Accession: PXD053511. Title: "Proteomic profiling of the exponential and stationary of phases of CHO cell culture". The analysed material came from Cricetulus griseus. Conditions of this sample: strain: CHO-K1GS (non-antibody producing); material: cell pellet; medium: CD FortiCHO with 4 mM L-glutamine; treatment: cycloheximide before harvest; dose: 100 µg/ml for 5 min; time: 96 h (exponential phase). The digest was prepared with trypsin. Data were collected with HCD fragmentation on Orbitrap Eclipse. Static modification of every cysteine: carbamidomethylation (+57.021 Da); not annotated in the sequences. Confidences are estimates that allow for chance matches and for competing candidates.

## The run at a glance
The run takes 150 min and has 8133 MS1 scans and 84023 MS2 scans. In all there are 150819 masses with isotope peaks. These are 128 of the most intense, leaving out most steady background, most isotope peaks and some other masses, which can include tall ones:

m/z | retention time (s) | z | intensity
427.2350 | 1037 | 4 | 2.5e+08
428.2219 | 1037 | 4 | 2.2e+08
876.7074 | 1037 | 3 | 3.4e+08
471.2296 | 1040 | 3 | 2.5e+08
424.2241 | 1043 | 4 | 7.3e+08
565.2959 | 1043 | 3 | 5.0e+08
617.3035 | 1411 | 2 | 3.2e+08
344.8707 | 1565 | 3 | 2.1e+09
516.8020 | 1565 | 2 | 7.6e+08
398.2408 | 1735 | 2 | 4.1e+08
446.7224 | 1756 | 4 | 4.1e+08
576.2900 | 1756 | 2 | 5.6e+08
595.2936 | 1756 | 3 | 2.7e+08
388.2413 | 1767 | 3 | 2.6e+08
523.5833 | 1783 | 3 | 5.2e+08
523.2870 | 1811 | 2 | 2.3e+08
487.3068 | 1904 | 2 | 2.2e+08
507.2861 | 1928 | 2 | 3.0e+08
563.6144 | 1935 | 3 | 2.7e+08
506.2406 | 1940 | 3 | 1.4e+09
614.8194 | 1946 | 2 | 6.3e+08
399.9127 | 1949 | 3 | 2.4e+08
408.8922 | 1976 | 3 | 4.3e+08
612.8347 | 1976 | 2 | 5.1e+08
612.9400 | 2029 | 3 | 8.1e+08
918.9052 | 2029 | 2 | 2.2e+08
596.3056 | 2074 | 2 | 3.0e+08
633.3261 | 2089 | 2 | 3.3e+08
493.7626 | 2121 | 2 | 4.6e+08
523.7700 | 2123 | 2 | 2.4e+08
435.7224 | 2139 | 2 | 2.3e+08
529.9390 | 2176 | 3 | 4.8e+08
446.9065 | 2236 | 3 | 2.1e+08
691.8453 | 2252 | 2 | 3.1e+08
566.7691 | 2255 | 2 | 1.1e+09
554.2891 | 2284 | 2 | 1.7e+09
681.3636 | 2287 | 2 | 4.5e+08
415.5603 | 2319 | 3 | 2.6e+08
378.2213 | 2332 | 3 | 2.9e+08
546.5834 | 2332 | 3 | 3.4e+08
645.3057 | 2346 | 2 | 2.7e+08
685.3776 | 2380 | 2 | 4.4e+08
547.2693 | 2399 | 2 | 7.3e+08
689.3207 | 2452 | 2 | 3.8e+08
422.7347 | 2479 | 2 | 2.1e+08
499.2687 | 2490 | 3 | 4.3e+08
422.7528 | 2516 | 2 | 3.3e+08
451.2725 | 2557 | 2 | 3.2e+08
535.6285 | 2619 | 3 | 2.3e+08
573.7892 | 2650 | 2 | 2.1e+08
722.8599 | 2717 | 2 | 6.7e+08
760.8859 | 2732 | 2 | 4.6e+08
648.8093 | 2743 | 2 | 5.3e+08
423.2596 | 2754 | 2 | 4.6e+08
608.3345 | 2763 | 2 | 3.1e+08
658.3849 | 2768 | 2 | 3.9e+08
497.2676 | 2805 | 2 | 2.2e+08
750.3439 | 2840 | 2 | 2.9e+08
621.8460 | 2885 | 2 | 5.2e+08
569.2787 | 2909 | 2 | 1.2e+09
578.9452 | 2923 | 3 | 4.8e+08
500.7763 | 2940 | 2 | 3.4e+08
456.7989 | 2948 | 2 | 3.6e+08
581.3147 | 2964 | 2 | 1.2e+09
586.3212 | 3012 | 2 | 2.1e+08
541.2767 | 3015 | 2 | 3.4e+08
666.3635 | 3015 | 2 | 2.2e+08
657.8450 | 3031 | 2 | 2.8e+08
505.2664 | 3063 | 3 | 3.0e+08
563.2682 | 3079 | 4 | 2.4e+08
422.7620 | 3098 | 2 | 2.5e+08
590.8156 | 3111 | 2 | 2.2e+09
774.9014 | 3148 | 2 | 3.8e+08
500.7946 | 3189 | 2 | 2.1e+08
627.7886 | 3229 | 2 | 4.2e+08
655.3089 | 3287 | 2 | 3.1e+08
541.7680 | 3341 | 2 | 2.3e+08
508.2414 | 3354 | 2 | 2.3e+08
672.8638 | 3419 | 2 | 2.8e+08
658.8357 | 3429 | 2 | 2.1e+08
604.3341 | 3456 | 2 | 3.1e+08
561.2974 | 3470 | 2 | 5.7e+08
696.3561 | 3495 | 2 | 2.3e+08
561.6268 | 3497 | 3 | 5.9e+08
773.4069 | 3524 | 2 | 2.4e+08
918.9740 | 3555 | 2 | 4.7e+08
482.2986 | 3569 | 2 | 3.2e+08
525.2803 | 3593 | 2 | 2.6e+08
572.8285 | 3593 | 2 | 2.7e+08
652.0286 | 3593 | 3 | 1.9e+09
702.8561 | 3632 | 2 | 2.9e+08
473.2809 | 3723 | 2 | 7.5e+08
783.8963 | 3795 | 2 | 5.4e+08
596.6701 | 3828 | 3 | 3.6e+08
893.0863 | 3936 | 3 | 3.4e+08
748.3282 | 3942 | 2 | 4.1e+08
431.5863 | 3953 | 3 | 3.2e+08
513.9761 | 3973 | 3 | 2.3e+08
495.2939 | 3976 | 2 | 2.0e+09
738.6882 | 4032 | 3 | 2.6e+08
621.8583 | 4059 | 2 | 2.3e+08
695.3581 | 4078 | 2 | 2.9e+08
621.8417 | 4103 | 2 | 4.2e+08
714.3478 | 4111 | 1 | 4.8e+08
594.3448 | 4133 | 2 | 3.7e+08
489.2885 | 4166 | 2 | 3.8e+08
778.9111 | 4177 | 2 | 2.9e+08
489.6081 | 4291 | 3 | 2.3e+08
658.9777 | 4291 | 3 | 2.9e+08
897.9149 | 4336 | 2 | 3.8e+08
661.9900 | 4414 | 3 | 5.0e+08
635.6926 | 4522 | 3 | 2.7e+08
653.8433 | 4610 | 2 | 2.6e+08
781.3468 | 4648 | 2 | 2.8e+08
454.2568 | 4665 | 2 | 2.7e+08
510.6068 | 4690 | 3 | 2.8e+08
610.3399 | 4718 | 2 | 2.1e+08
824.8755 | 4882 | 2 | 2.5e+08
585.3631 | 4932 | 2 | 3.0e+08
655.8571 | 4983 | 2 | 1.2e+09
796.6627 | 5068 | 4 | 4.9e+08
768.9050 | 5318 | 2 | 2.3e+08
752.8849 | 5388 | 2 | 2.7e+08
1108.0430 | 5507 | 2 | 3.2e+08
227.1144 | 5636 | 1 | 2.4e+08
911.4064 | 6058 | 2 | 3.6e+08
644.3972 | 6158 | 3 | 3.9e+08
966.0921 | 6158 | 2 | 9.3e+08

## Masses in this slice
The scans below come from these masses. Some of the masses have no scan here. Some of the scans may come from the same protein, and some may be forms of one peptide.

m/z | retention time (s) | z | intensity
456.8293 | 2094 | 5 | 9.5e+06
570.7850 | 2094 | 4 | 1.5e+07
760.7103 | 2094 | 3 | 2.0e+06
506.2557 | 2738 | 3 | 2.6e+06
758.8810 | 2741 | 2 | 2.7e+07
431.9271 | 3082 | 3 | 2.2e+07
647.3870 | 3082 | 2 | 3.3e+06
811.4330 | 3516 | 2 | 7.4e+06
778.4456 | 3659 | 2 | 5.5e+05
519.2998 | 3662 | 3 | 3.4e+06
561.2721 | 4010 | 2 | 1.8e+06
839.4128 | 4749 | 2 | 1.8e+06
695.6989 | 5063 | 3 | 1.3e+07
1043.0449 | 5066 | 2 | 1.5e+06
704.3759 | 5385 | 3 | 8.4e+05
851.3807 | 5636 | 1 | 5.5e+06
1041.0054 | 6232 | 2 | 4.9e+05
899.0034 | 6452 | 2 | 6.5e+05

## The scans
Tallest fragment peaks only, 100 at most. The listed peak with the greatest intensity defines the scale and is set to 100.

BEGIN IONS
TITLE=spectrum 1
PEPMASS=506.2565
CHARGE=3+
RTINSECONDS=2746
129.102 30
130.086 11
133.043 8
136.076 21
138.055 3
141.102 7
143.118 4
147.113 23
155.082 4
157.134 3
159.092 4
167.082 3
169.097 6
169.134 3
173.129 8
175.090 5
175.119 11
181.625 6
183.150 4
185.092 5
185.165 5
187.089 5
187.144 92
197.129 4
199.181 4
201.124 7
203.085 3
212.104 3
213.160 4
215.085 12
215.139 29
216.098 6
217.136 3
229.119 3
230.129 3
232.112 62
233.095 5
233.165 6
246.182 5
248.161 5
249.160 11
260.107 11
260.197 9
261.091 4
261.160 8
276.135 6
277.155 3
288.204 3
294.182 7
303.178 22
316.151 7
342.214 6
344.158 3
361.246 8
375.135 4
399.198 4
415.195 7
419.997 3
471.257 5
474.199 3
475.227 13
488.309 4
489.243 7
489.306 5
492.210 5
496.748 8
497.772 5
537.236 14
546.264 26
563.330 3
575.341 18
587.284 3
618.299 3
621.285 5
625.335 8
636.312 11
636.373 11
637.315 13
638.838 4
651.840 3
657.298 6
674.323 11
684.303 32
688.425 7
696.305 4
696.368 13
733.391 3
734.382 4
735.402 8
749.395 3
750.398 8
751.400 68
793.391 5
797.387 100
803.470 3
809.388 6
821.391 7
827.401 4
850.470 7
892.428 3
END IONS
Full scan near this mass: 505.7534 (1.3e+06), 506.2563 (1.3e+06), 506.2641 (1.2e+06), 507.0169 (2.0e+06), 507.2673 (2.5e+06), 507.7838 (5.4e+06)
What each peak is: {"175.119": "y(1) +R", "303.178": "y(2) +Q", "475.227": "y(4) +GD", "546.264": "y(5) +A", "674.323": "y(6) +Q", "821.391": "y(7) +F", "892.428": "y(8) +A", "216.098": "b(2) +SQ", "344.158": "b(3) +Q", "415.195": "b(4) +A", "625.335": "b(6) +PL", "696.368": "b(7) +A", "657.298": "y(6)-17"}
Match: SQQAPLAFQAGDQR, good, 90%
Protein: Chondroitin sulfate proteoglycan 4 (Cspg4, A0A9J7JMH9)
Apparently also in the isolation window: CVDFQTLK (2+, m/z 505.75): y(1) 147.113, b(2) 260.107, y(2) 260.197, y(3) 361.246, b(3) 375.135, y(4) 489.306, y(5) 636.373, y(6) 751.400, y(7) 850.470

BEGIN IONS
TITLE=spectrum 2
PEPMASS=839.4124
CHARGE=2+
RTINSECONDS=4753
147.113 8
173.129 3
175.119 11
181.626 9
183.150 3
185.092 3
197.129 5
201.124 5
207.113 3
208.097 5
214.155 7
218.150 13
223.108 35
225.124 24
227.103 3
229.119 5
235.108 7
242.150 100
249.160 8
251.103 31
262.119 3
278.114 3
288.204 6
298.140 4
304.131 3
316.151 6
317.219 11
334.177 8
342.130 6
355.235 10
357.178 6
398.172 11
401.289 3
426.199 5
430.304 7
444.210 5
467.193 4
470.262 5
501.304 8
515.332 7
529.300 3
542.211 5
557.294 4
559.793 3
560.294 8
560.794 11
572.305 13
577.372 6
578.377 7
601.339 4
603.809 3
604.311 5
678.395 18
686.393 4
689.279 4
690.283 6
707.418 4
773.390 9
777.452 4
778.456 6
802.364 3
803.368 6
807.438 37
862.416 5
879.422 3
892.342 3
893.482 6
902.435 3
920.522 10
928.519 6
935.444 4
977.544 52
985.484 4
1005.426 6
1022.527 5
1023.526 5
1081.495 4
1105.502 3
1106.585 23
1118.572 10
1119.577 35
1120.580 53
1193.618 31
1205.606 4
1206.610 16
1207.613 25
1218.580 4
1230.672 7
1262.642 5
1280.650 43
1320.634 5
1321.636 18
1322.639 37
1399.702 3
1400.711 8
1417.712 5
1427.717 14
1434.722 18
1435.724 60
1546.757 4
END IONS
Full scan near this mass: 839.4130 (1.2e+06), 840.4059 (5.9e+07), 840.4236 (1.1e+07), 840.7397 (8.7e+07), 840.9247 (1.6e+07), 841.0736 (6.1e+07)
What each peak is: {"175.119": "y(1) +R", "288.204": "y(2) +I", "401.289": "y(3) +I", "515.332": "y(4) +N", "678.395": "y(5) +Y", "807.438": "y(6) +E", "920.522": "y(7) +I", "977.544": "y(8) +G", "1106.585": "y(9) +E", "1193.618": "y(10) +S", "1280.650": "y(11) +S", "1427.717": "y(12) +F", "251.103": "b(2) +SY", "398.172": "b(3) +F", "1262.642": "y(11)-18", "467.193": "b(4)-18", "223.108": "a(2)"}
Match: SYFSSEGIEYNIIR, firm, 99%
Protein: Glucosylceramidase (Gba, G3HC47)
Apparently also in the isolation window: LQLDSPEDAEFIVAK (2+, m/z 837.94): y(1) 147.113, y(2) 218.150, b(2) 242.150, y(3) 317.219, b(3) 355.235, y(4) 430.304, b(4) 470.262, b(5) 557.294, y(5) 577.372, y(7) 777.452, y(10) 1118.572, y(11) 1205.606, y(12) 1320.634

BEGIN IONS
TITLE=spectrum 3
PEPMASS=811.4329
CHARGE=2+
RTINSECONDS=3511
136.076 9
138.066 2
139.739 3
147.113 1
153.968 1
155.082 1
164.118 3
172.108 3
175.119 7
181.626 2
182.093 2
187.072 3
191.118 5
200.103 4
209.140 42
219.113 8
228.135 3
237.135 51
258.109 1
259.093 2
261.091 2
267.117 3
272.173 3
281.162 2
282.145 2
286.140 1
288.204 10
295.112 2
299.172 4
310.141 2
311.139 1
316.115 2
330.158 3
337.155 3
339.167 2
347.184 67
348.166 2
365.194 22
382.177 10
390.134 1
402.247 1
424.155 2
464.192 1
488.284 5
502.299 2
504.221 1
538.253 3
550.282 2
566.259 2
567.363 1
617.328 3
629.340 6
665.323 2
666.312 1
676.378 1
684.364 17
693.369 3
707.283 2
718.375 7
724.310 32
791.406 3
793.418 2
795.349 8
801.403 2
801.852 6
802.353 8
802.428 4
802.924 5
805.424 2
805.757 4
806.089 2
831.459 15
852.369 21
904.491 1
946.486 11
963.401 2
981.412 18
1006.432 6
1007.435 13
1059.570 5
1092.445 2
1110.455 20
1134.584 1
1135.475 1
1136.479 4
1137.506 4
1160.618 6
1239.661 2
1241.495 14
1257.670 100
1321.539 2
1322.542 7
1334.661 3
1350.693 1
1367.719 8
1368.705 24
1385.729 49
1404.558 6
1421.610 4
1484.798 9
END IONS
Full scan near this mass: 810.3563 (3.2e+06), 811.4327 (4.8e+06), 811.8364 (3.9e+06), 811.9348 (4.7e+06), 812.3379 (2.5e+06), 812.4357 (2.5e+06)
What each peak is: {"175.119": "y(1) +R", "288.204": "y(2) +L", "488.284": "y(4) +AE", "617.328": "y(5) +E", "718.375": "y(6) +T", "831.459": "y(7) +L", "946.486": "y(8) +D", "1059.570": "y(9) +L", "1160.618": "y(10) +T", "1257.670": "y(11) +P", "629.340": "y(11)^2", "1385.729": "y(12) +Q", "693.369": "y(12)^2", "1484.798": "y(13) +V", "237.135": "b(2) +HV", "365.194": "b(3) +Q", "676.378": "b(6) +PTL", "791.406": "b(7) +D", "904.491": "b(8) +L", "1134.584": "b(10) +TE", "1334.661": "b(12) +AE", "1239.661": "y(11)-18", "1367.719": "y(12)-18", "1368.705": "y(12)-17", "684.364": "y(12)-18^2", "347.184": "b(3)-18", "348.166": "b(3)-17", "209.140": "a(2)", "802.428": "p-18^2", "802.924": "p-17^2", "228.135": "internal-VQ"}
Match: HVQPTLDLTEAELR, firm, 99%
Protein: Chondroitin sulfate proteoglycan 4 (Cspg4, A0A9J7JMH9)
Apparently also in the isolation window: AFYMEEGAPYCER (2+, m/z 811.84): b(2) 219.113, b(3) 382.177, y(3) 464.192, y(5) 724.310, y(6) 795.349, y(7) 852.369, y(8) 981.412, y(9) 1110.455, y(10) 1241.495, y(11) 1404.558

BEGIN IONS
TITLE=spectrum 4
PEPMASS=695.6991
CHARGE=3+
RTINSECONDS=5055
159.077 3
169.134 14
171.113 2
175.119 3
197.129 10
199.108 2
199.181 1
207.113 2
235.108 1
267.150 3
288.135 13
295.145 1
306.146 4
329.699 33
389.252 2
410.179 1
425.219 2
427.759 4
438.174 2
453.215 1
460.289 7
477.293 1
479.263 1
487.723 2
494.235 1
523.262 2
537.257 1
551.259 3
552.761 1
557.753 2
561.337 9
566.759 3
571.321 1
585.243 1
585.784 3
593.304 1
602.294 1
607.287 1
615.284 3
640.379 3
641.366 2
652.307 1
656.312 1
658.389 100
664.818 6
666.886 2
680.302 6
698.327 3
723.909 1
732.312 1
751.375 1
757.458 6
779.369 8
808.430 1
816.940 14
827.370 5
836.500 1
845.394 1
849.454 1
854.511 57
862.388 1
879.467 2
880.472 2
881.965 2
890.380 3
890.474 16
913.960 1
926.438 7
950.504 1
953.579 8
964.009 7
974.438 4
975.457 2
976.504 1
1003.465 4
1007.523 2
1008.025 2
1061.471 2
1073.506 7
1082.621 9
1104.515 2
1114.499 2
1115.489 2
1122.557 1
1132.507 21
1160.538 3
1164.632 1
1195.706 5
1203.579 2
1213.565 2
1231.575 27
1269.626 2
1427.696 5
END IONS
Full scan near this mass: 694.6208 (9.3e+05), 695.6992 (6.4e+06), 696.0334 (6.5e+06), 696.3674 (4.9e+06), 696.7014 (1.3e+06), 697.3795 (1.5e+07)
What each peak is: {"175.119": "y(1) +R", "389.252": "y(3) +LT", "460.289": "y(4) +A", "561.337": "y(5) +T", "658.389": "y(6) +P", "329.699": "y(6)^2", "757.458": "y(7) +V", "854.511": "y(8) +P", "427.759": "y(8)^2", "953.579": "y(9) +V", "477.293": "y(9)^2", "1082.621": "y(10) +E", "1195.706": "y(11) +L", "666.886": "y(12)^2 +H", "723.909": "y(13)^2 +N", "816.940": "y(15)^2 +GE", "890.474": "y(16)^2 +F", "964.009": "y(17)^2 +F", "1007.523": "y(18)^2 +S", "159.077": "b(2) +AS", "306.146": "b(3) +F", "453.215": "b(4) +F", "890.380": "b(8)", "1003.465": "b(9) +L", "1132.507": "b(10) +E", "566.759": "b(10)^2", "1231.575": "b(11) +V", "664.818": "b(12)^2 +P", "1427.696": "b(13) +V", "640.379": "y(6)-18", "641.366": "y(6)-17", "836.500": "y(8)-18", "808.430": "y(15)-17^2", "881.965": "y(16)-17^2", "288.135": "b(3)-18", "1114.499": "b(10)-18", "1115.489": "b(10)-17", "557.753": "b(10)-18^2", "1213.565": "b(11)-18", "607.287": "b(11)-18^2", "425.219": "a(4)", "862.388": "a(8)", "1104.515": "a(10)", "1203.579": "a(11)", "169.134": "internal-VP-28", "171.113": "internal-PT-28", "197.129": "internal-VP", "199.108": "internal-PT", "207.113": "internal-SF-28", "235.108": "internal-SF", "267.150": "internal-FF-28", "295.145": "internal-FF", "438.174": "internal-GENH", "479.263": "internal-HLEV", "494.235": "internal-ENHL", "1008.025": "y(18)^2 13C"}
Match: ASFFGENHLEVPVPTALTR, firm, 99%
Protein: Chondroitin sulfate proteoglycan 4 (Cspg4, A0A9J7JMH9)

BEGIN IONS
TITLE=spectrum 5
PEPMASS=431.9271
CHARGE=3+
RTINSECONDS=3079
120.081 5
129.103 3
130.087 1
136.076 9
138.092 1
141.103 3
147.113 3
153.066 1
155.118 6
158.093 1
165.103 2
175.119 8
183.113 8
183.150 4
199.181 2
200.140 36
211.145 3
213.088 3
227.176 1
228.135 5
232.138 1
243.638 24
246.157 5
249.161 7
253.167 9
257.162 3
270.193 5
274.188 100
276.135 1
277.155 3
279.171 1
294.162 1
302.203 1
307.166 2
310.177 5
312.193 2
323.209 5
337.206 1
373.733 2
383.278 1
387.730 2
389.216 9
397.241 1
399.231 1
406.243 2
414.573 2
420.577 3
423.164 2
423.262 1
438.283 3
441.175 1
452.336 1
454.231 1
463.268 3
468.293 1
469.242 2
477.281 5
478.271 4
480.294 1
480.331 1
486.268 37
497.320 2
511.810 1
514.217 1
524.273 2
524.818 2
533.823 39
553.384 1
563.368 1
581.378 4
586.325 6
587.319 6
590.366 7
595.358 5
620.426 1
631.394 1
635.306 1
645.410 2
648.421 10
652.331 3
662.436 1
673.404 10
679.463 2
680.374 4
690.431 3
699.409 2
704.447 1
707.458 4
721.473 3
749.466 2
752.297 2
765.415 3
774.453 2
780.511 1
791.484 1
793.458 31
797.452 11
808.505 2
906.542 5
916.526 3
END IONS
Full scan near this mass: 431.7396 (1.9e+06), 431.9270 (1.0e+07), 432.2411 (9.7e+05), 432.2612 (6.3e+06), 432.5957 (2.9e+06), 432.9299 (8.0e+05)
What each peak is: {"175.119": "y(1) +R", "274.188": "y(2) +V", "389.216": "y(3) +D", "486.268": "y(4) +P", "243.638": "y(4)^2", "587.319": "y(5) +T", "294.162": "y(5)^2", "797.452": "y(7) +PL", "399.231": "y(7)^2", "477.281": "y(8)^2 +R", "533.823": "y(9)^2 +L", "590.366": "y(10)^2 +L", "228.135": "b(2) +NL", "497.320": "b(4) +LR", "249.161": "b(4)^2", "707.458": "b(6) +PL", "808.505": "b(7) +T", "158.093": "y(1)-17", "257.162": "y(2)-17", "469.242": "y(4)-17", "524.818": "y(9)-18^2", "323.209": "b(3)-18", "480.294": "b(4)-17", "690.431": "b(6)-17", "791.484": "b(7)-17", "200.140": "a(2)", "679.463": "a(6)", "780.511": "a(7)", "183.150": "internal-PL-28", "199.181": "internal-LL-28", "211.145": "internal-PL", "213.088": "internal-PD", "227.176": "internal-LL", "270.193": "internal-LR", "312.193": "internal-PLT", "383.278": "internal-LLR", "468.293": "internal-RPLT", "480.331": "internal-LLRP", "524.273": "internal-PLTPD"}
Match: NLLRPLTPDVR, firm, 99%
Protein: Chondroitin sulfate proteoglycan 4 (Cspg4, A0A9J7JMH9)

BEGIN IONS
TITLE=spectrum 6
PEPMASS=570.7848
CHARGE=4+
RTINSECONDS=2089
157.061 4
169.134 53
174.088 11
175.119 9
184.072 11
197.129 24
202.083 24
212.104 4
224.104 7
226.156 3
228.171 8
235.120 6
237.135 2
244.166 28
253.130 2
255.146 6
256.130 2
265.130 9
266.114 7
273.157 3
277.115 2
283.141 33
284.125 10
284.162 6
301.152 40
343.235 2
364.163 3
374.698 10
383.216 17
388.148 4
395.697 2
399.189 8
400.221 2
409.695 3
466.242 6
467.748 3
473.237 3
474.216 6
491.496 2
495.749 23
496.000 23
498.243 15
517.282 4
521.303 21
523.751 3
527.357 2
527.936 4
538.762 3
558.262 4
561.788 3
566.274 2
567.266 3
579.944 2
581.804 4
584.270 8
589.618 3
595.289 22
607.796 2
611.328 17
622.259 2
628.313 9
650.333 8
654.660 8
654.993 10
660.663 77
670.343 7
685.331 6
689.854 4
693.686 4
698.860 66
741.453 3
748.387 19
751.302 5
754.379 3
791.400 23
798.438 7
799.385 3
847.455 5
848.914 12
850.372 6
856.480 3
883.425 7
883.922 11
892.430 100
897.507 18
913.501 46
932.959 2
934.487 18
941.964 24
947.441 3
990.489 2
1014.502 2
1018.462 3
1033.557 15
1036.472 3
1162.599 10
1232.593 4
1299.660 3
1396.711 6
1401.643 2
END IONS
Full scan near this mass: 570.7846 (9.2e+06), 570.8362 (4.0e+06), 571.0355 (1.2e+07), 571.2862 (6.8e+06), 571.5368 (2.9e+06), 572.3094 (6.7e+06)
What each peak is: {"175.119": "y(1) +R", "383.216": "y(3) +AH", "498.243": "y(4) +D", "611.328": "y(5) +I", "748.387": "y(6) +H", "374.698": "y(6)^2", "847.455": "y(7) +V", "934.487": "y(8) +S", "467.748": "y(8)^2", "1033.557": "y(9) +V", "517.282": "y(9)^2", "1162.599": "y(10) +E", "581.804": "y(10)^2", "1299.660": "y(11) +H", "650.333": "y(11)^2", "1396.711": "y(12) +P", "698.860": "y(12)^2", "466.242": "y(12)^3", "791.400": "y(14)^2 +GQ", "527.936": "y(14)^3", "848.914": "y(15)^2 +D", "566.274": "y(15)^3", "892.430": "y(16)^2 +S", "595.289": "y(16)^3", "941.964": "y(17)^2 +V", "628.313": "y(17)^3", "990.489": "y(18)^2 +P", "660.663": "y(18)^3", "495.749": "y(18)^4", "693.686": "y(19)^3 +V", "202.083": "b(2) +NS", "301.152": "b(3) +V", "689.854": "y(12)-18^2", "754.379": "y(13)-17^2", "883.922": "y(16)-17^2", "932.959": "y(17)-18^2", "184.072": "b(2)-18", "283.141": "b(3)-18", "284.125": "b(3)-17", "883.425": "b(17)-17^2", "174.088": "a(2)", "273.157": "a(3)", "169.134": "internal-VP-28", "197.129": "internal-VP", "235.120": "internal-PH", "237.135": "internal-VH", "284.162": "internal-SVP", "364.163": "internal-PHE", "388.148": "internal-SDGQ", "399.189": "internal-PVSD", "584.270": "internal-PVSDGQ", "496.000": "y(18)^4 13C"}
Match: NSVPVSDGQPHEVSVHIDAHR, firm, 99%
Protein: Chondroitin sulfate proteoglycan 4 (Cspg4, A0A9J7JMH9)
Apparently also in the isolation window: VKGDVDLAVPK (2+, m/z 570.84): b(2) 228.171, y(2) 244.166, y(3) 343.235, b(4) 400.221, y(5) 527.357, y(7) 741.453, b(8) 798.438, y(8) 856.480, b(9) 897.507, y(9) 913.501

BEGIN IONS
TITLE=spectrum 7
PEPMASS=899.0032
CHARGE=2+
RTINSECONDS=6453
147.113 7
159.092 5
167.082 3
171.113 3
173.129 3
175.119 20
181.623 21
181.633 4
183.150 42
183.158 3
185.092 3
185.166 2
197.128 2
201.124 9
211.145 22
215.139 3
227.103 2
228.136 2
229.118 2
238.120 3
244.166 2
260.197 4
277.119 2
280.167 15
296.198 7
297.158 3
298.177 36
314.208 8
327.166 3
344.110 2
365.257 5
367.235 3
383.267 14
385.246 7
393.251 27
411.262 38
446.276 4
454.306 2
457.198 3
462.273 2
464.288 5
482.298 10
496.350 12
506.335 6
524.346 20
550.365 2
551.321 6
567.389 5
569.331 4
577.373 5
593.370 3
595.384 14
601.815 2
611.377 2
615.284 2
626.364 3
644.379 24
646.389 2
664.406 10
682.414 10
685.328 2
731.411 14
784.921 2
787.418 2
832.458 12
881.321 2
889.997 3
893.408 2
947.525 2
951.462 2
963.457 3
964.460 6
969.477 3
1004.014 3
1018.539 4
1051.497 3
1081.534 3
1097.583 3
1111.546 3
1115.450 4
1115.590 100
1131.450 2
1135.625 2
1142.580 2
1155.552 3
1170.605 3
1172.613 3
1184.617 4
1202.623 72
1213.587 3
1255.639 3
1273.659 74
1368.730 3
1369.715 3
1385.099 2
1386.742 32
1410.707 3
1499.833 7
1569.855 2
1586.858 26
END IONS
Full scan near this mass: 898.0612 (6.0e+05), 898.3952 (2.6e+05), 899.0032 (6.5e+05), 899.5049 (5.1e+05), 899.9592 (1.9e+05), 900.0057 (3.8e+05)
What each peak is: {"147.113": "y(1) +K", "260.197": "y(2) +L", "446.276": "y(3) +W", "644.379": "y(5) +PT", "731.411": "y(6) +S", "832.458": "y(7) +T", "1018.539": "y(8) +W", "1115.590": "y(9) +P", "1202.623": "y(10) +S", "601.815": "y(10)^2", "1273.659": "y(11) +A", "1386.742": "y(12) +L", "1499.833": "y(13) +L", "1586.858": "y(14) +S", "211.145": "b(2) +PI", "298.177": "b(3) +S", "411.262": "b(4) +L", "524.346": "b(5) +L", "595.384": "b(6) +A", "682.414": "b(7) +S", "626.364": "y(5)-18", "1097.583": "y(9)-18", "1184.617": "y(10)-18", "1255.639": "y(11)-18", "1368.730": "y(12)-18", "1369.715": "y(12)-17", "784.921": "y(14)-18^2", "280.167": "b(3)-18", "393.251": "b(4)-18", "506.335": "b(5)-18", "577.373": "b(6)-18", "664.406": "b(7)-18", "1135.625": "b(11)-18", "183.150": "a(2)", "383.267": "a(4)", "496.350": "a(5)", "567.389": "a(6)", "889.997": "p-18^2", "167.082": "internal-SP-18", "173.129": "internal-IS-28", "185.092": "internal-SP", "201.124": "internal-IS", "296.198": "internal-ISL-18", "314.208": "internal-ISL", "385.246": "internal-SLLA", "159.092": "W immonium"}
Match: PISLLASPWTSPTWLK, firm, 99%
Protein: Glucosylceramidase (Gba, G3HC47)

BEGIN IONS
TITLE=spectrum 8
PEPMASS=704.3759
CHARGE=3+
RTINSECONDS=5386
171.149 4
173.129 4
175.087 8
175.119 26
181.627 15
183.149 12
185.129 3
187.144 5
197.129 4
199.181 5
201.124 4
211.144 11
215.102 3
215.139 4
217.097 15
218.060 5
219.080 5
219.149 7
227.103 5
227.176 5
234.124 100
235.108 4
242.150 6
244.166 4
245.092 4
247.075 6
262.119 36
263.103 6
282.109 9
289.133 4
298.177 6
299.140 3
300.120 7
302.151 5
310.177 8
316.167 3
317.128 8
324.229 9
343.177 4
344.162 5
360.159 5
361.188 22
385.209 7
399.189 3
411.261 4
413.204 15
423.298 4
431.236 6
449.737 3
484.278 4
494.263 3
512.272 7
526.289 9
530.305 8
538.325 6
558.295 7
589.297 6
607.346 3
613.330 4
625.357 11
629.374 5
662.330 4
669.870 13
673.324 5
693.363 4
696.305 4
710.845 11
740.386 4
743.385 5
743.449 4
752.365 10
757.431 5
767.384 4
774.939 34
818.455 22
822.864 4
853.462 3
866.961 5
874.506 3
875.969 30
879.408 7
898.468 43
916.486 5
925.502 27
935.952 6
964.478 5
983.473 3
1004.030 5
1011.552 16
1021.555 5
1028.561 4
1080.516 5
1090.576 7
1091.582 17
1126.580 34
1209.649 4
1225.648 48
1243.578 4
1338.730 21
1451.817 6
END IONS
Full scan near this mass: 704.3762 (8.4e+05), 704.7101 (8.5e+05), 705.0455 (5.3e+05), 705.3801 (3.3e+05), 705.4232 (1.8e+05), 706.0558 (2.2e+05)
What each peak is: {"310.177": "y(2) +YK", "558.295": "y(4) +TF", "673.324": "y(5) +D", "898.468": "y(7) +PK", "449.737": "y(7)^2", "1011.552": "y(8) +I", "1126.580": "y(9) +D", "1225.648": "y(10) +V", "613.330": "y(10)^2", "1338.730": "y(11) +I", "669.870": "y(11)^2", "1451.817": "y(12) +I", "774.939": "y(13)^2 +P", "818.455": "y(14)^2 +S", "875.969": "y(15)^2 +D", "925.502": "y(16)^2 +V", "262.119": "b(2) +NF", "361.188": "b(3) +V", "866.961": "y(15)-18^2", "245.092": "b(2)-17", "343.177": "b(3)-18", "344.162": "b(3)-17", "234.124": "a(2)", "183.149": "internal-PI-28", "199.181": "internal-II-28", "211.144": "internal-PI", "215.102": "internal-VD", "227.176": "internal-II", "282.109": "internal-DSP-18", "298.177": "internal-SPI", "300.120": "internal-DSP", "324.229": "internal-PII", "399.189": "internal-VDSP", "411.261": "internal-SPII", "413.204": "internal-DSPI", "423.298": "internal-PIIV", "538.325": "internal-PIIVD", "589.297": "internal-PKDTF", "752.365": "internal-PKDTFY"}
Match: NFVDSPIIVDIPKDTFYK, firm, 99%
Protein: Glucosylceramidase (Gba, G3HC47)

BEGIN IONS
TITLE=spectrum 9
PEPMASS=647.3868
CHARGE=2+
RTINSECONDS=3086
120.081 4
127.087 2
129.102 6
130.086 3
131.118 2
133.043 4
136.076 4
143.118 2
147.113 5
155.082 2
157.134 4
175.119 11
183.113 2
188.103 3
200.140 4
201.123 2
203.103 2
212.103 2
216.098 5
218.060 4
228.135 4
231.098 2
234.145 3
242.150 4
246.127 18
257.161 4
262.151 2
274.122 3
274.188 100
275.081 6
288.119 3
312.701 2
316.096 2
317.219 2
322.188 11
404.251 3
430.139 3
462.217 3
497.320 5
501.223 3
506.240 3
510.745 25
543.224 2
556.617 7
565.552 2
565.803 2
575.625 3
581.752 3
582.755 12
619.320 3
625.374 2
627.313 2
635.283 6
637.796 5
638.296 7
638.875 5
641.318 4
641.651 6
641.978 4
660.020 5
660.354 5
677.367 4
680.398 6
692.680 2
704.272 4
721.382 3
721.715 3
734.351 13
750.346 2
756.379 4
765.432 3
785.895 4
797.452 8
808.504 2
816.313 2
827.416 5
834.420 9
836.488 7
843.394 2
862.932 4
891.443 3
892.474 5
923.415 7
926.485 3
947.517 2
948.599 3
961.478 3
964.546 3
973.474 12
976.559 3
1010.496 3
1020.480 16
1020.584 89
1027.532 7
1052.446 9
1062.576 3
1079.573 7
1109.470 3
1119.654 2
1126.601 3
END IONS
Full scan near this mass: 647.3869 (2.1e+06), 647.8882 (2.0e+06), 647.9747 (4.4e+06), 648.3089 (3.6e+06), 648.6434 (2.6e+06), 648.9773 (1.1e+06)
The same neutral mass as scan 5, in a different charge state and at about the same time. Shared peaks include scan 5's b(2), b(4), b(7), y(1), y(2) and y(7).
What each peak is: {"175.119": "y(1) +R", "274.188": "y(2) +V", "797.452": "y(7)", "228.135": "b(2) +NL", "497.320": "b(4) +LR", "808.504": "b(7) +PLT", "1020.584": "b(9) +PD", "1119.654": "b(10) +V", "257.161": "y(2)-17", "200.140": "a(2)", "638.875": "p-17^2"}
Match: NLLRPLTPDVR, good, 95%
Protein: Chondroitin sulfate proteoglycan 4 (Cspg4, A0A9J7JMH9)
Apparently also in the isolation window: CGGPGCGGLVTVAHSAWQK (3+, m/z 647.97): y(1) 147.113, b(2) 218.060, b(3) 275.081, y(5) 619.320, y(6) 756.379, b(9) 816.313, y(7) 827.416, y(8) 926.485, y(9) 1027.532, y(10) 1126.601

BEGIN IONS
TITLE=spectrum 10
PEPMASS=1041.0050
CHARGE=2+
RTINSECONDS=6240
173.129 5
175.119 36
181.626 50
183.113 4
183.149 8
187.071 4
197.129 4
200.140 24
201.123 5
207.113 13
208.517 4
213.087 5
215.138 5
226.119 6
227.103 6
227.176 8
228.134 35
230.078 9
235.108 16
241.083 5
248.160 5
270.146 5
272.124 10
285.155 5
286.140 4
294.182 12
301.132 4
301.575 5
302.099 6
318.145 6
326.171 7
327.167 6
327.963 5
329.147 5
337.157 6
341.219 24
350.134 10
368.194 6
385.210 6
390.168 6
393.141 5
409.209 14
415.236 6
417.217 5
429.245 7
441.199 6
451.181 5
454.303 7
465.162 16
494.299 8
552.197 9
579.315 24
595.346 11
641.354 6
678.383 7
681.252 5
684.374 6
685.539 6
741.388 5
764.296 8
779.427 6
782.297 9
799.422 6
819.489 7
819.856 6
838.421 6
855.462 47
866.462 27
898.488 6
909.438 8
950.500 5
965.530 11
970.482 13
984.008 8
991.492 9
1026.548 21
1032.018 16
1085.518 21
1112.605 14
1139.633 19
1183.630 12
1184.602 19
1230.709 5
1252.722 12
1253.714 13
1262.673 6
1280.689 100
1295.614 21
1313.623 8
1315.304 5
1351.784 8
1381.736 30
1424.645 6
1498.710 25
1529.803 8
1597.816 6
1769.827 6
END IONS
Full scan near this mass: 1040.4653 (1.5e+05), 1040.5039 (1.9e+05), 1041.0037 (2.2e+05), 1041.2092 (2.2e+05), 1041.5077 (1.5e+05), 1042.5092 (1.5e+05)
What each peak is: nothing assigned
Match: not identified
A peptide near this m/z would explain some peaks: YADDSFTPAFVSTVGIDFK (2+, m/z 1040.50): b(2) 235.108, y(2) 294.182, b(3) 350.134, y(3) 409.209, b(4) 465.162, b(5) 552.197, y(5) 579.315, y(6) 678.383, y(7) 779.427, y(8) 866.462, y(9) 965.530, y(10) 1112.605, y(11) 1183.630, y(12) 1280.689, y(13) 1381.736

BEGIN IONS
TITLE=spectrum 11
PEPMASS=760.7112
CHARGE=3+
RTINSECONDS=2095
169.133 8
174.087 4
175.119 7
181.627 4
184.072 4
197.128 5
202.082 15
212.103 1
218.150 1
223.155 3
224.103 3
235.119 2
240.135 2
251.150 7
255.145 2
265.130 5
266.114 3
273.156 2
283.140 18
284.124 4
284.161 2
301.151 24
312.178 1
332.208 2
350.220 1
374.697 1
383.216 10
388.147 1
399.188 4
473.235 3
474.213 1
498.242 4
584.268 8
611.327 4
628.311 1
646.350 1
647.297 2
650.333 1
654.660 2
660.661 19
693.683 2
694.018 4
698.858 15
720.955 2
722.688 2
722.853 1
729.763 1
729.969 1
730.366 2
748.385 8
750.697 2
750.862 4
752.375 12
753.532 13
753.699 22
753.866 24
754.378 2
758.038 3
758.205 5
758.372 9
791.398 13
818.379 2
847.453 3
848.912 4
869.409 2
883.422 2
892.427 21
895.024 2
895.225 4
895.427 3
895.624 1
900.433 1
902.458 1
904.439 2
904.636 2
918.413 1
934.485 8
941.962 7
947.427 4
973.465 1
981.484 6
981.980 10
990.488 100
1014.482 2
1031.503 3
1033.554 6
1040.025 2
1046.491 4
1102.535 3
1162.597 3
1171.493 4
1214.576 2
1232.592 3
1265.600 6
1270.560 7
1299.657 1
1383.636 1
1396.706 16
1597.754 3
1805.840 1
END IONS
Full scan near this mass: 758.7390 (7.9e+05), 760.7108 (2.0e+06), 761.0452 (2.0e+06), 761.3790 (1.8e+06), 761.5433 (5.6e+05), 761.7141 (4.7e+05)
The same neutral mass as scan 6, at another charge and at about the same time. The peaks in common include scan 6's y(12)^2, y(14)^2, y(15)^2, y(16)^2, y(17)^2, y(18)^2, y(18)^3 and y(19)^3.
What each peak is: {"175.119": "y(1) +R", "312.178": "y(2) +H", "383.216": "y(3) +A", "498.242": "y(4) +D", "611.327": "y(5) +I", "748.385": "y(6) +H", "374.697": "y(6)^2", "847.453": "y(7) +V", "934.485": "y(8) +S", "1033.554": "y(9) +V", "1162.597": "y(10) +E", "1299.657": "y(11) +H", "650.333": "y(11)^2", "1396.706": "y(12) +P", "698.858": "y(12)^2", "791.398": "y(14)^2 +GQ", "848.912": "y(15)^2 +D", "892.427": "y(16)^2 +S", "941.962": "y(17)^2 +V", "990.488": "y(18)^2 +P", "660.661": "y(18)^3", "1040.025": "y(19)^2 +V", "693.683": "y(19)^3", "202.082": "b(2) +NS", "301.151": "b(3) +V", "754.378": "y(13)-17^2", "981.484": "y(18)-18^2", "981.980": "y(18)-17^2", "1031.503": "y(19)-17^2", "184.072": "b(2)-18", "283.140": "b(3)-18", "284.124": "b(3)-17", "883.422": "b(17)-17^2", "174.087": "a(2)", "273.156": "a(3)", "169.133": "internal-VP-28", "197.128": "internal-VP", "223.155": "internal-HI-28", "235.119": "internal-PH", "251.150": "internal-HI", "284.161": "internal-SVP", "350.220": "internal-VHI", "388.147": "internal-SDGQ", "399.188": "internal-PVSD", "584.268": "internal-PVSDGQ", "694.018": "y(19)^3 13C"}
Match: NSVPVSDGQPHEVSVHIDAHR, firm, 99%
Protein: Chondroitin sulfate proteoglycan 4 (Cspg4, A0A9J7JMH9)

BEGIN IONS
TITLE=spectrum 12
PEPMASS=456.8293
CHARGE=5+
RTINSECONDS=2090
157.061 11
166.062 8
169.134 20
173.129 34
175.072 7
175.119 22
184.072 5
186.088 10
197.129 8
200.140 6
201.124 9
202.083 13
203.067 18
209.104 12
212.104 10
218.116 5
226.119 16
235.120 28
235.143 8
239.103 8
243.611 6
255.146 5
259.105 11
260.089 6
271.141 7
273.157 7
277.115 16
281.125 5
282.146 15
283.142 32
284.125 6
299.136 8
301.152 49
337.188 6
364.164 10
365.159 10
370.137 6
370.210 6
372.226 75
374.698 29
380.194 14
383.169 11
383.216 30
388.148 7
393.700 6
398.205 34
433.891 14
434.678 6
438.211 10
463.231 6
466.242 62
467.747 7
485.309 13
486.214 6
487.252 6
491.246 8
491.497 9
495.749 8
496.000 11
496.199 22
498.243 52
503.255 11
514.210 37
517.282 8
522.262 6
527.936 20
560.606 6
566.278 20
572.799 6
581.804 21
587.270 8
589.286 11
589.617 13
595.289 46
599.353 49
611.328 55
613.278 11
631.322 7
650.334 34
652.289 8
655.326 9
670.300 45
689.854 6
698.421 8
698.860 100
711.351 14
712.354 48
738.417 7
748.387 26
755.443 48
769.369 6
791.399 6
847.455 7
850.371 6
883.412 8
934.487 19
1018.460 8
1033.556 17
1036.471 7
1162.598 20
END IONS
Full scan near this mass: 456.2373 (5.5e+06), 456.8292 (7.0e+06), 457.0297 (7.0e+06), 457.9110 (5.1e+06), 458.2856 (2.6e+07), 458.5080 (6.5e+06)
The same neutral mass as scan 6, at another charge and at about the same time. Shared peaks include that scan's y(10)^2, y(11)^2, y(12)^2, y(12)^3, y(14)^2, y(14)^3, y(15)^3 and y(16)^3.
What each peak is: {"175.119": "y(1) +R", "383.216": "y(3) +AH", "498.243": "y(4) +D", "611.328": "y(5) +I", "748.387": "y(6) +H", "374.698": "y(6)^2", "847.455": "y(7) +V", "934.487": "y(8) +S", "467.747": "y(8)^2", "1033.556": "y(9) +V", "517.282": "y(9)^2", "1162.598": "y(10) +E", "581.804": "y(10)^2", "650.334": "y(11)^2 +H", "433.891": "y(11)^3", "698.860": "y(12)^2 +P", "466.242": "y(12)^3", "791.399": "y(14)^2 +GQ", "527.936": "y(14)^3", "566.278": "y(15)^3 +D", "595.289": "y(16)^3 +S", "202.083": "b(2) +NS", "301.152": "b(3) +V", "398.205": "b(4) +P", "572.799": "y(10)-18^2", "689.854": "y(12)-18^2", "184.072": "b(2)-18", "283.142": "b(3)-18", "284.125": "b(3)-17", "380.194": "b(4)-18", "273.157": "a(3)", "370.210": "a(4)", "169.134": "internal-VP-28", "175.072": "internal-SD-28", "186.088": "internal-GQ", "197.129": "internal-VP", "203.067": "internal-SD", "226.119": "internal-QP", "235.120": "internal-PH", "260.089": "internal-SDG", "364.164": "internal-PHE", "388.148": "internal-SDGQ", "463.231": "internal-PHEV"}
Match: NSVPVSDGQPHEVSVHIDAHR, firm, 99%
Protein: Chondroitin sulfate proteoglycan 4 (Cspg4, A0A9J7JMH9)
Apparently also in the isolation window: AHSSMVGVNLPQK (3+, m/z 456.58): b(2) 209.104, y(3) 372.226, b(4) 383.169, y(4) 485.309, b(5) 514.210, y(5) 599.353, b(6) 613.278, b(7) 670.300, y(6) 698.421, y(7) 755.443, b(8) 769.369, b(9) 883.412

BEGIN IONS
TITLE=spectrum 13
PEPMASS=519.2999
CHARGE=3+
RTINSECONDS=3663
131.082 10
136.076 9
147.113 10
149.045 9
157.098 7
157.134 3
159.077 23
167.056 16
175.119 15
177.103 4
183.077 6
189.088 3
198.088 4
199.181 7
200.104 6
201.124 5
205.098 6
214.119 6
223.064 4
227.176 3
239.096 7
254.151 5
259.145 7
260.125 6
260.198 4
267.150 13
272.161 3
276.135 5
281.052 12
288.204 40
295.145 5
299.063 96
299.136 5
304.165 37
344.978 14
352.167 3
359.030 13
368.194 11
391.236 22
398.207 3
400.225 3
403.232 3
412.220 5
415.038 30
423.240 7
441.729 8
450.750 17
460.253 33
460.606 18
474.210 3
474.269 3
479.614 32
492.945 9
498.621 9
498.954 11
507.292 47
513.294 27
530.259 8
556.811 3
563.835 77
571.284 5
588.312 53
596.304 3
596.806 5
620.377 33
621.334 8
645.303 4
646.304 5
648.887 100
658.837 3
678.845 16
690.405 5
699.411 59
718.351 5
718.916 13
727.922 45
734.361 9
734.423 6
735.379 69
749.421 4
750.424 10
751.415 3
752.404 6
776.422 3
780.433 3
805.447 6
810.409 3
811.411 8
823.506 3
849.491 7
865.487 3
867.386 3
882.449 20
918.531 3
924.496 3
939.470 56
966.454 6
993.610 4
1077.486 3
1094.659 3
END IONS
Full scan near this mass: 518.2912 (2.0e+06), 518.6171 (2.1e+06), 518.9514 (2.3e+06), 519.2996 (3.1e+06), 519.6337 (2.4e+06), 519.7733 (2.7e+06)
What each peak is: {"175.119": "y(1) +R", "304.165": "y(2) +E", "530.259": "y(4) +PE", "400.225": "y(6)^2 +LR", "450.750": "y(7)^2 +T", "507.292": "y(8)^2 +L", "563.835": "y(9)^2 +L", "620.377": "y(10)^2 +L", "648.887": "y(11)^2 +G", "699.411": "y(12)^2 +T", "727.922": "y(13)^2 +G", "159.077": "b(2) +TG", "260.125": "b(3) +T", "690.405": "y(12)-18^2", "718.916": "y(13)-18^2", "299.136": "b(4)-18", "412.220": "b(5)-18", "131.082": "a(2)", "513.294": "p-18^3", "254.151": "internal-TGL-18", "272.161": "internal-TGL"}
Match: TGTGLLLTLRPEER, firm, 99%
Protein: Glucosylceramidase (Gba, G3HC47)
Apparently also in the isolation window: VGFFQGDIR (2+, m/z 519.77): b(2) 157.098, y(2) 288.204, y(3) 403.232, y(4) 460.253, y(5) 588.312, y(6) 735.379, y(7) 882.449, y(8) 939.470

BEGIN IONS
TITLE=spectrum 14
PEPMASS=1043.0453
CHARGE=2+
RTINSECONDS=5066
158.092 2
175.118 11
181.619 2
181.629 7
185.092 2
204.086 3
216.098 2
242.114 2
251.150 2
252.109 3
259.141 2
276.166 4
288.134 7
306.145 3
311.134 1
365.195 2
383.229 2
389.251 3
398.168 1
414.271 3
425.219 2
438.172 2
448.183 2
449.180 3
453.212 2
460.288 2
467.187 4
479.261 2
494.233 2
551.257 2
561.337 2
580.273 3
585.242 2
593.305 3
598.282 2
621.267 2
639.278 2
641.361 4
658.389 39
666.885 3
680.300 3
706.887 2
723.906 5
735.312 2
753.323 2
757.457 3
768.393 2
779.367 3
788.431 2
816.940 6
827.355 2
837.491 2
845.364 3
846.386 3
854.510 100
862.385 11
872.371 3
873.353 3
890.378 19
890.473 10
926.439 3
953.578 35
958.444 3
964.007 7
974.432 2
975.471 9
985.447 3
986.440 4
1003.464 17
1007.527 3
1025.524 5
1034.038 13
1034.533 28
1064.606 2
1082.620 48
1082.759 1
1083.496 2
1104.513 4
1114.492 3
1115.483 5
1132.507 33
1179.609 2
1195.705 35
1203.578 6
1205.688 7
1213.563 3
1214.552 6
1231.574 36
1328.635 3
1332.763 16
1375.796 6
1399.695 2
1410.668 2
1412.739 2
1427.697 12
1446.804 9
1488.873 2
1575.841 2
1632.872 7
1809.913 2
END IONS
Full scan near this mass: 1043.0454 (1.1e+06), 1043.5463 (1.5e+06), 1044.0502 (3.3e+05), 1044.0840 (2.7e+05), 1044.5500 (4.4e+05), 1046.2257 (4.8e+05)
Same neutral mass as scan 4, in a different charge state and at about the same time. The peaks in common include that scan's y(10), y(11), y(12)^2, y(13)^2, y(15)^2, y(16)^2, y(17)^2 and y(18)^2.
What each peak is: {"175.118": "y(1) +R", "276.166": "y(2) +T", "389.251": "y(3) +L", "460.288": "y(4) +A", "561.337": "y(5) +T", "658.389": "y(6) +P", "757.457": "y(7) +V", "854.510": "y(8) +P", "953.578": "y(9) +V", "1082.620": "y(10) +E", "1195.705": "y(11) +L", "1332.763": "y(12) +H", "666.885": "y(12)^2", "1446.804": "y(13) +N", "723.906": "y(13)^2", "1575.841": "y(14) +E", "788.431": "y(14)^2", "1632.872": "y(15) +G", "816.940": "y(15)^2", "890.473": "y(16)^2 +F", "964.007": "y(17)^2 +F", "1007.527": "y(18)^2 +S", "306.145": "b(3) +ASF", "453.212": "b(4) +F", "639.278": "b(6) +GE", "753.323": "b(7) +N", "890.378": "b(8) +H", "1003.464": "b(9) +L", "1132.507": "b(10) +E", "1231.574": "b(11) +V", "1328.635": "b(12) +P", "1427.697": "b(13) +V", "1809.913": "b(17)", "158.092": "y(1)-17", "259.141": "y(2)-17", "641.361": "y(6)-17", "837.491": "y(8)-17", "1064.606": "y(10)-18", "288.134": "b(3)-18", "621.267": "b(6)-18", "735.312": "b(7)-18", "872.371": "b(8)-18", "873.353": "b(8)-17", "985.447": "b(9)-18", "986.440": "b(9)-17", "1114.492": "b(10)-18", "1115.483": "b(10)-17", "1213.563": "b(11)-18", "1214.552": "b(11)-17", "1410.668": "b(13)-17", "425.219": "a(4)", "862.385": "a(8)", "975.471": "a(9)", "1104.513": "a(10)", "1203.578": "a(11)", "1399.695": "a(13)", "1034.038": "p-18^2", "1034.533": "p-17^2", "251.150": "internal-HL", "252.109": "internal-NH", "365.195": "internal-NHL", "383.229": "internal-PTAL", "438.172": "internal-GENH", "448.183": "internal-FGEN", "479.261": "internal-HLEV", "494.233": "internal-ENHL"}
Match: ASFFGENHLEVPVPTALTR, firm, 99%
Protein: Chondroitin sulfate proteoglycan 4 (Cspg4, A0A9J7JMH9)

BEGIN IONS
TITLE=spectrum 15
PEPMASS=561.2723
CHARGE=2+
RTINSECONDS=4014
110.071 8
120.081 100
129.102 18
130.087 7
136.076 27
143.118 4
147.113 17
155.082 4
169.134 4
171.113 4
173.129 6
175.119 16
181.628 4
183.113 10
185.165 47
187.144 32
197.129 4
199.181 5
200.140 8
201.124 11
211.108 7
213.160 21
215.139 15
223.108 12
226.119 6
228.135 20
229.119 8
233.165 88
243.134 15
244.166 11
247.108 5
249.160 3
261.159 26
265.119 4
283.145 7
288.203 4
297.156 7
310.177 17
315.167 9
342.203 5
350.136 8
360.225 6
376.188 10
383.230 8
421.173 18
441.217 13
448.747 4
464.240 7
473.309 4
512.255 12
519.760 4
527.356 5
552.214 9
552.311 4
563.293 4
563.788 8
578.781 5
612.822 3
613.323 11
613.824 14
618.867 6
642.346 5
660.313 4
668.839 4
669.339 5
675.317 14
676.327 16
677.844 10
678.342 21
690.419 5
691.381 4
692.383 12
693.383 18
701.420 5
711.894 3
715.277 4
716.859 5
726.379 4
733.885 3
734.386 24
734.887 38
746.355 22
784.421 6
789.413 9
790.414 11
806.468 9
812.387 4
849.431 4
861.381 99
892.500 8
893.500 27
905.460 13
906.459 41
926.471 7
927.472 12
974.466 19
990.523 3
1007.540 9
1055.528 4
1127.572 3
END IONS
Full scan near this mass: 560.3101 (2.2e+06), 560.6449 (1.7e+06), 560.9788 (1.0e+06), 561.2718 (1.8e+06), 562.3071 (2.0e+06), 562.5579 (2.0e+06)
What each peak is: {"147.113": "y(1) +K", "310.177": "y(2) +Y", "441.217": "y(3) +M", "512.255": "y(4) +A", "675.317": "y(5) +Y", "746.355": "y(6) +A", "861.381": "y(7) +D", "974.466": "y(8) +L", "261.159": "b(2) +FL", "376.188": "b(3) +D", "129.102": "y(1)-18", "130.087": "y(1)-17", "233.165": "a(2)", "350.136": "internal-DAY", "421.173": "internal-DAYA", "120.081": "F immonium", "136.076": "Y immonium"}
Match: FLDAYAMYK, firm, 99%
Protein: Glucosylceramidase (Gba, G3HC47)

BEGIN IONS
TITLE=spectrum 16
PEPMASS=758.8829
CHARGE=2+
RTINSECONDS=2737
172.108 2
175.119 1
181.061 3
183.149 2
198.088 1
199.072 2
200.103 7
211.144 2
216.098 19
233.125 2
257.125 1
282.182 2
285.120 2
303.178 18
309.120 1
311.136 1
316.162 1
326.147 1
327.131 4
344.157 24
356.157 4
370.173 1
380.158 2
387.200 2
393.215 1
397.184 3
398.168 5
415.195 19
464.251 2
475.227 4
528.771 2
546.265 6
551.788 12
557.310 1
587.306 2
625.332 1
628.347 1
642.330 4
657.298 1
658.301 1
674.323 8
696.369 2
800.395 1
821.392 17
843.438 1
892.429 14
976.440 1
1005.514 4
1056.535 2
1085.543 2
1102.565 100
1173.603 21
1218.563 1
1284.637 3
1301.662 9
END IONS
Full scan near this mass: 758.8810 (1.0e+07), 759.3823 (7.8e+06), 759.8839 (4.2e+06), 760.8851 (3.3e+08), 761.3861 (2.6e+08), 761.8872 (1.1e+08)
The same neutral mass as scan 1, in a different charge state and at about the same time. Recurring here: scan 1's b(7), y(1), y(2), y(4), y(5), y(6), y(7) and y(8).
What each peak is: {"175.119": "y(1) +R", "303.178": "y(2) +Q", "475.227": "y(4) +GD", "546.265": "y(5) +A", "674.323": "y(6) +Q", "821.392": "y(7) +F", "892.429": "y(8) +A", "1005.514": "y(9) +L", "1102.565": "y(10) +P", "551.788": "y(10)^2", "1173.603": "y(11) +A", "587.306": "y(11)^2", "1301.662": "y(12) +Q", "216.098": "b(2) +SQ", "344.157": "b(3) +Q", "415.195": "b(4) +A", "625.332": "b(6) +PL", "696.369": "b(7) +A", "843.438": "b(8) +F", "657.298": "y(6)-17", "1085.543": "y(10)-17", "1284.637": "y(12)-17", "642.330": "y(12)-18^2", "198.088": "b(2)-18", "199.072": "b(2)-17", "326.147": "b(3)-18", "327.131": "b(3)-17", "397.184": "b(4)-18", "398.168": "b(4)-17", "316.162": "a(3)", "387.200": "a(4)", "172.108": "internal-QA-28", "183.149": "internal-PL-28", "200.103": "internal-QA", "211.144": "internal-PL", "257.125": "internal-QQ", "282.182": "internal-APL", "557.310": "internal-PLAFQ", "628.347": "internal-PLAFQA"}
Match: SQQAPLAFQAGDQR, firm, 99%
Protein: Chondroitin sulfate proteoglycan 4 (Cspg4, A0A9J7JMH9)

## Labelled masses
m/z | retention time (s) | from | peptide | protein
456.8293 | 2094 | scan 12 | NSVPVSDGQPHEVSVHIDAHR | Cspg4
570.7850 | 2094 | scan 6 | NSVPVSDGQPHEVSVHIDAHR | Cspg4
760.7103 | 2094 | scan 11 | NSVPVSDGQPHEVSVHIDAHR | Cspg4
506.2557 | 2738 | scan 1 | SQQAPLAFQAGDQR | Cspg4
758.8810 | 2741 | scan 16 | SQQAPLAFQAGDQR | Cspg4
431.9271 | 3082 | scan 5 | NLLRPLTPDVR | Cspg4
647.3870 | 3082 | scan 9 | NLLRPLTPDVR | Cspg4
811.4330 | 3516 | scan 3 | HVQPTLDLTEAELR | Cspg4
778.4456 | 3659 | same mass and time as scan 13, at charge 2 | TGTGLLLTLRPEER | Gba
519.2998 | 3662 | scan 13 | TGTGLLLTLRPEER | Gba
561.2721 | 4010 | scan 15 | FLDAYAMYK | Gba
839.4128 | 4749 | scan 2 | SYFSSEGIEYNIIR | Gba
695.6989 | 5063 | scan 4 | ASFFGENHLEVPVPTALTR | Cspg4
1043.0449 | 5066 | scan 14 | ASFFGENHLEVPVPTALTR | Cspg4
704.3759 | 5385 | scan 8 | NFVDSPIIVDIPKDTFYK | Gba
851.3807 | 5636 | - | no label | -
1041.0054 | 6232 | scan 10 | no label | -
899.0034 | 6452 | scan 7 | PISLLASPWTSPTWLK | Gba

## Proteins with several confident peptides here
- Scans 1, 3, 4, 5, 6, 9, 11, 12, 14 and 16: 5 peptides of Chondroitin sulfate proteoglycan 4 (Cspg4, A0A9J7JMH9). These scans cover residues 30-48, 179-189, 234-247, 275-295 and 451-464 of its 2323 residues.
- Scans 2, 7, 8, 13 and 15: 5 peptides of Glucosylceramidase (Gba, G3HC47). These scans cover residues 80-93, 126-139, 190-205, 235-243 and 414-431 of its 515 residues.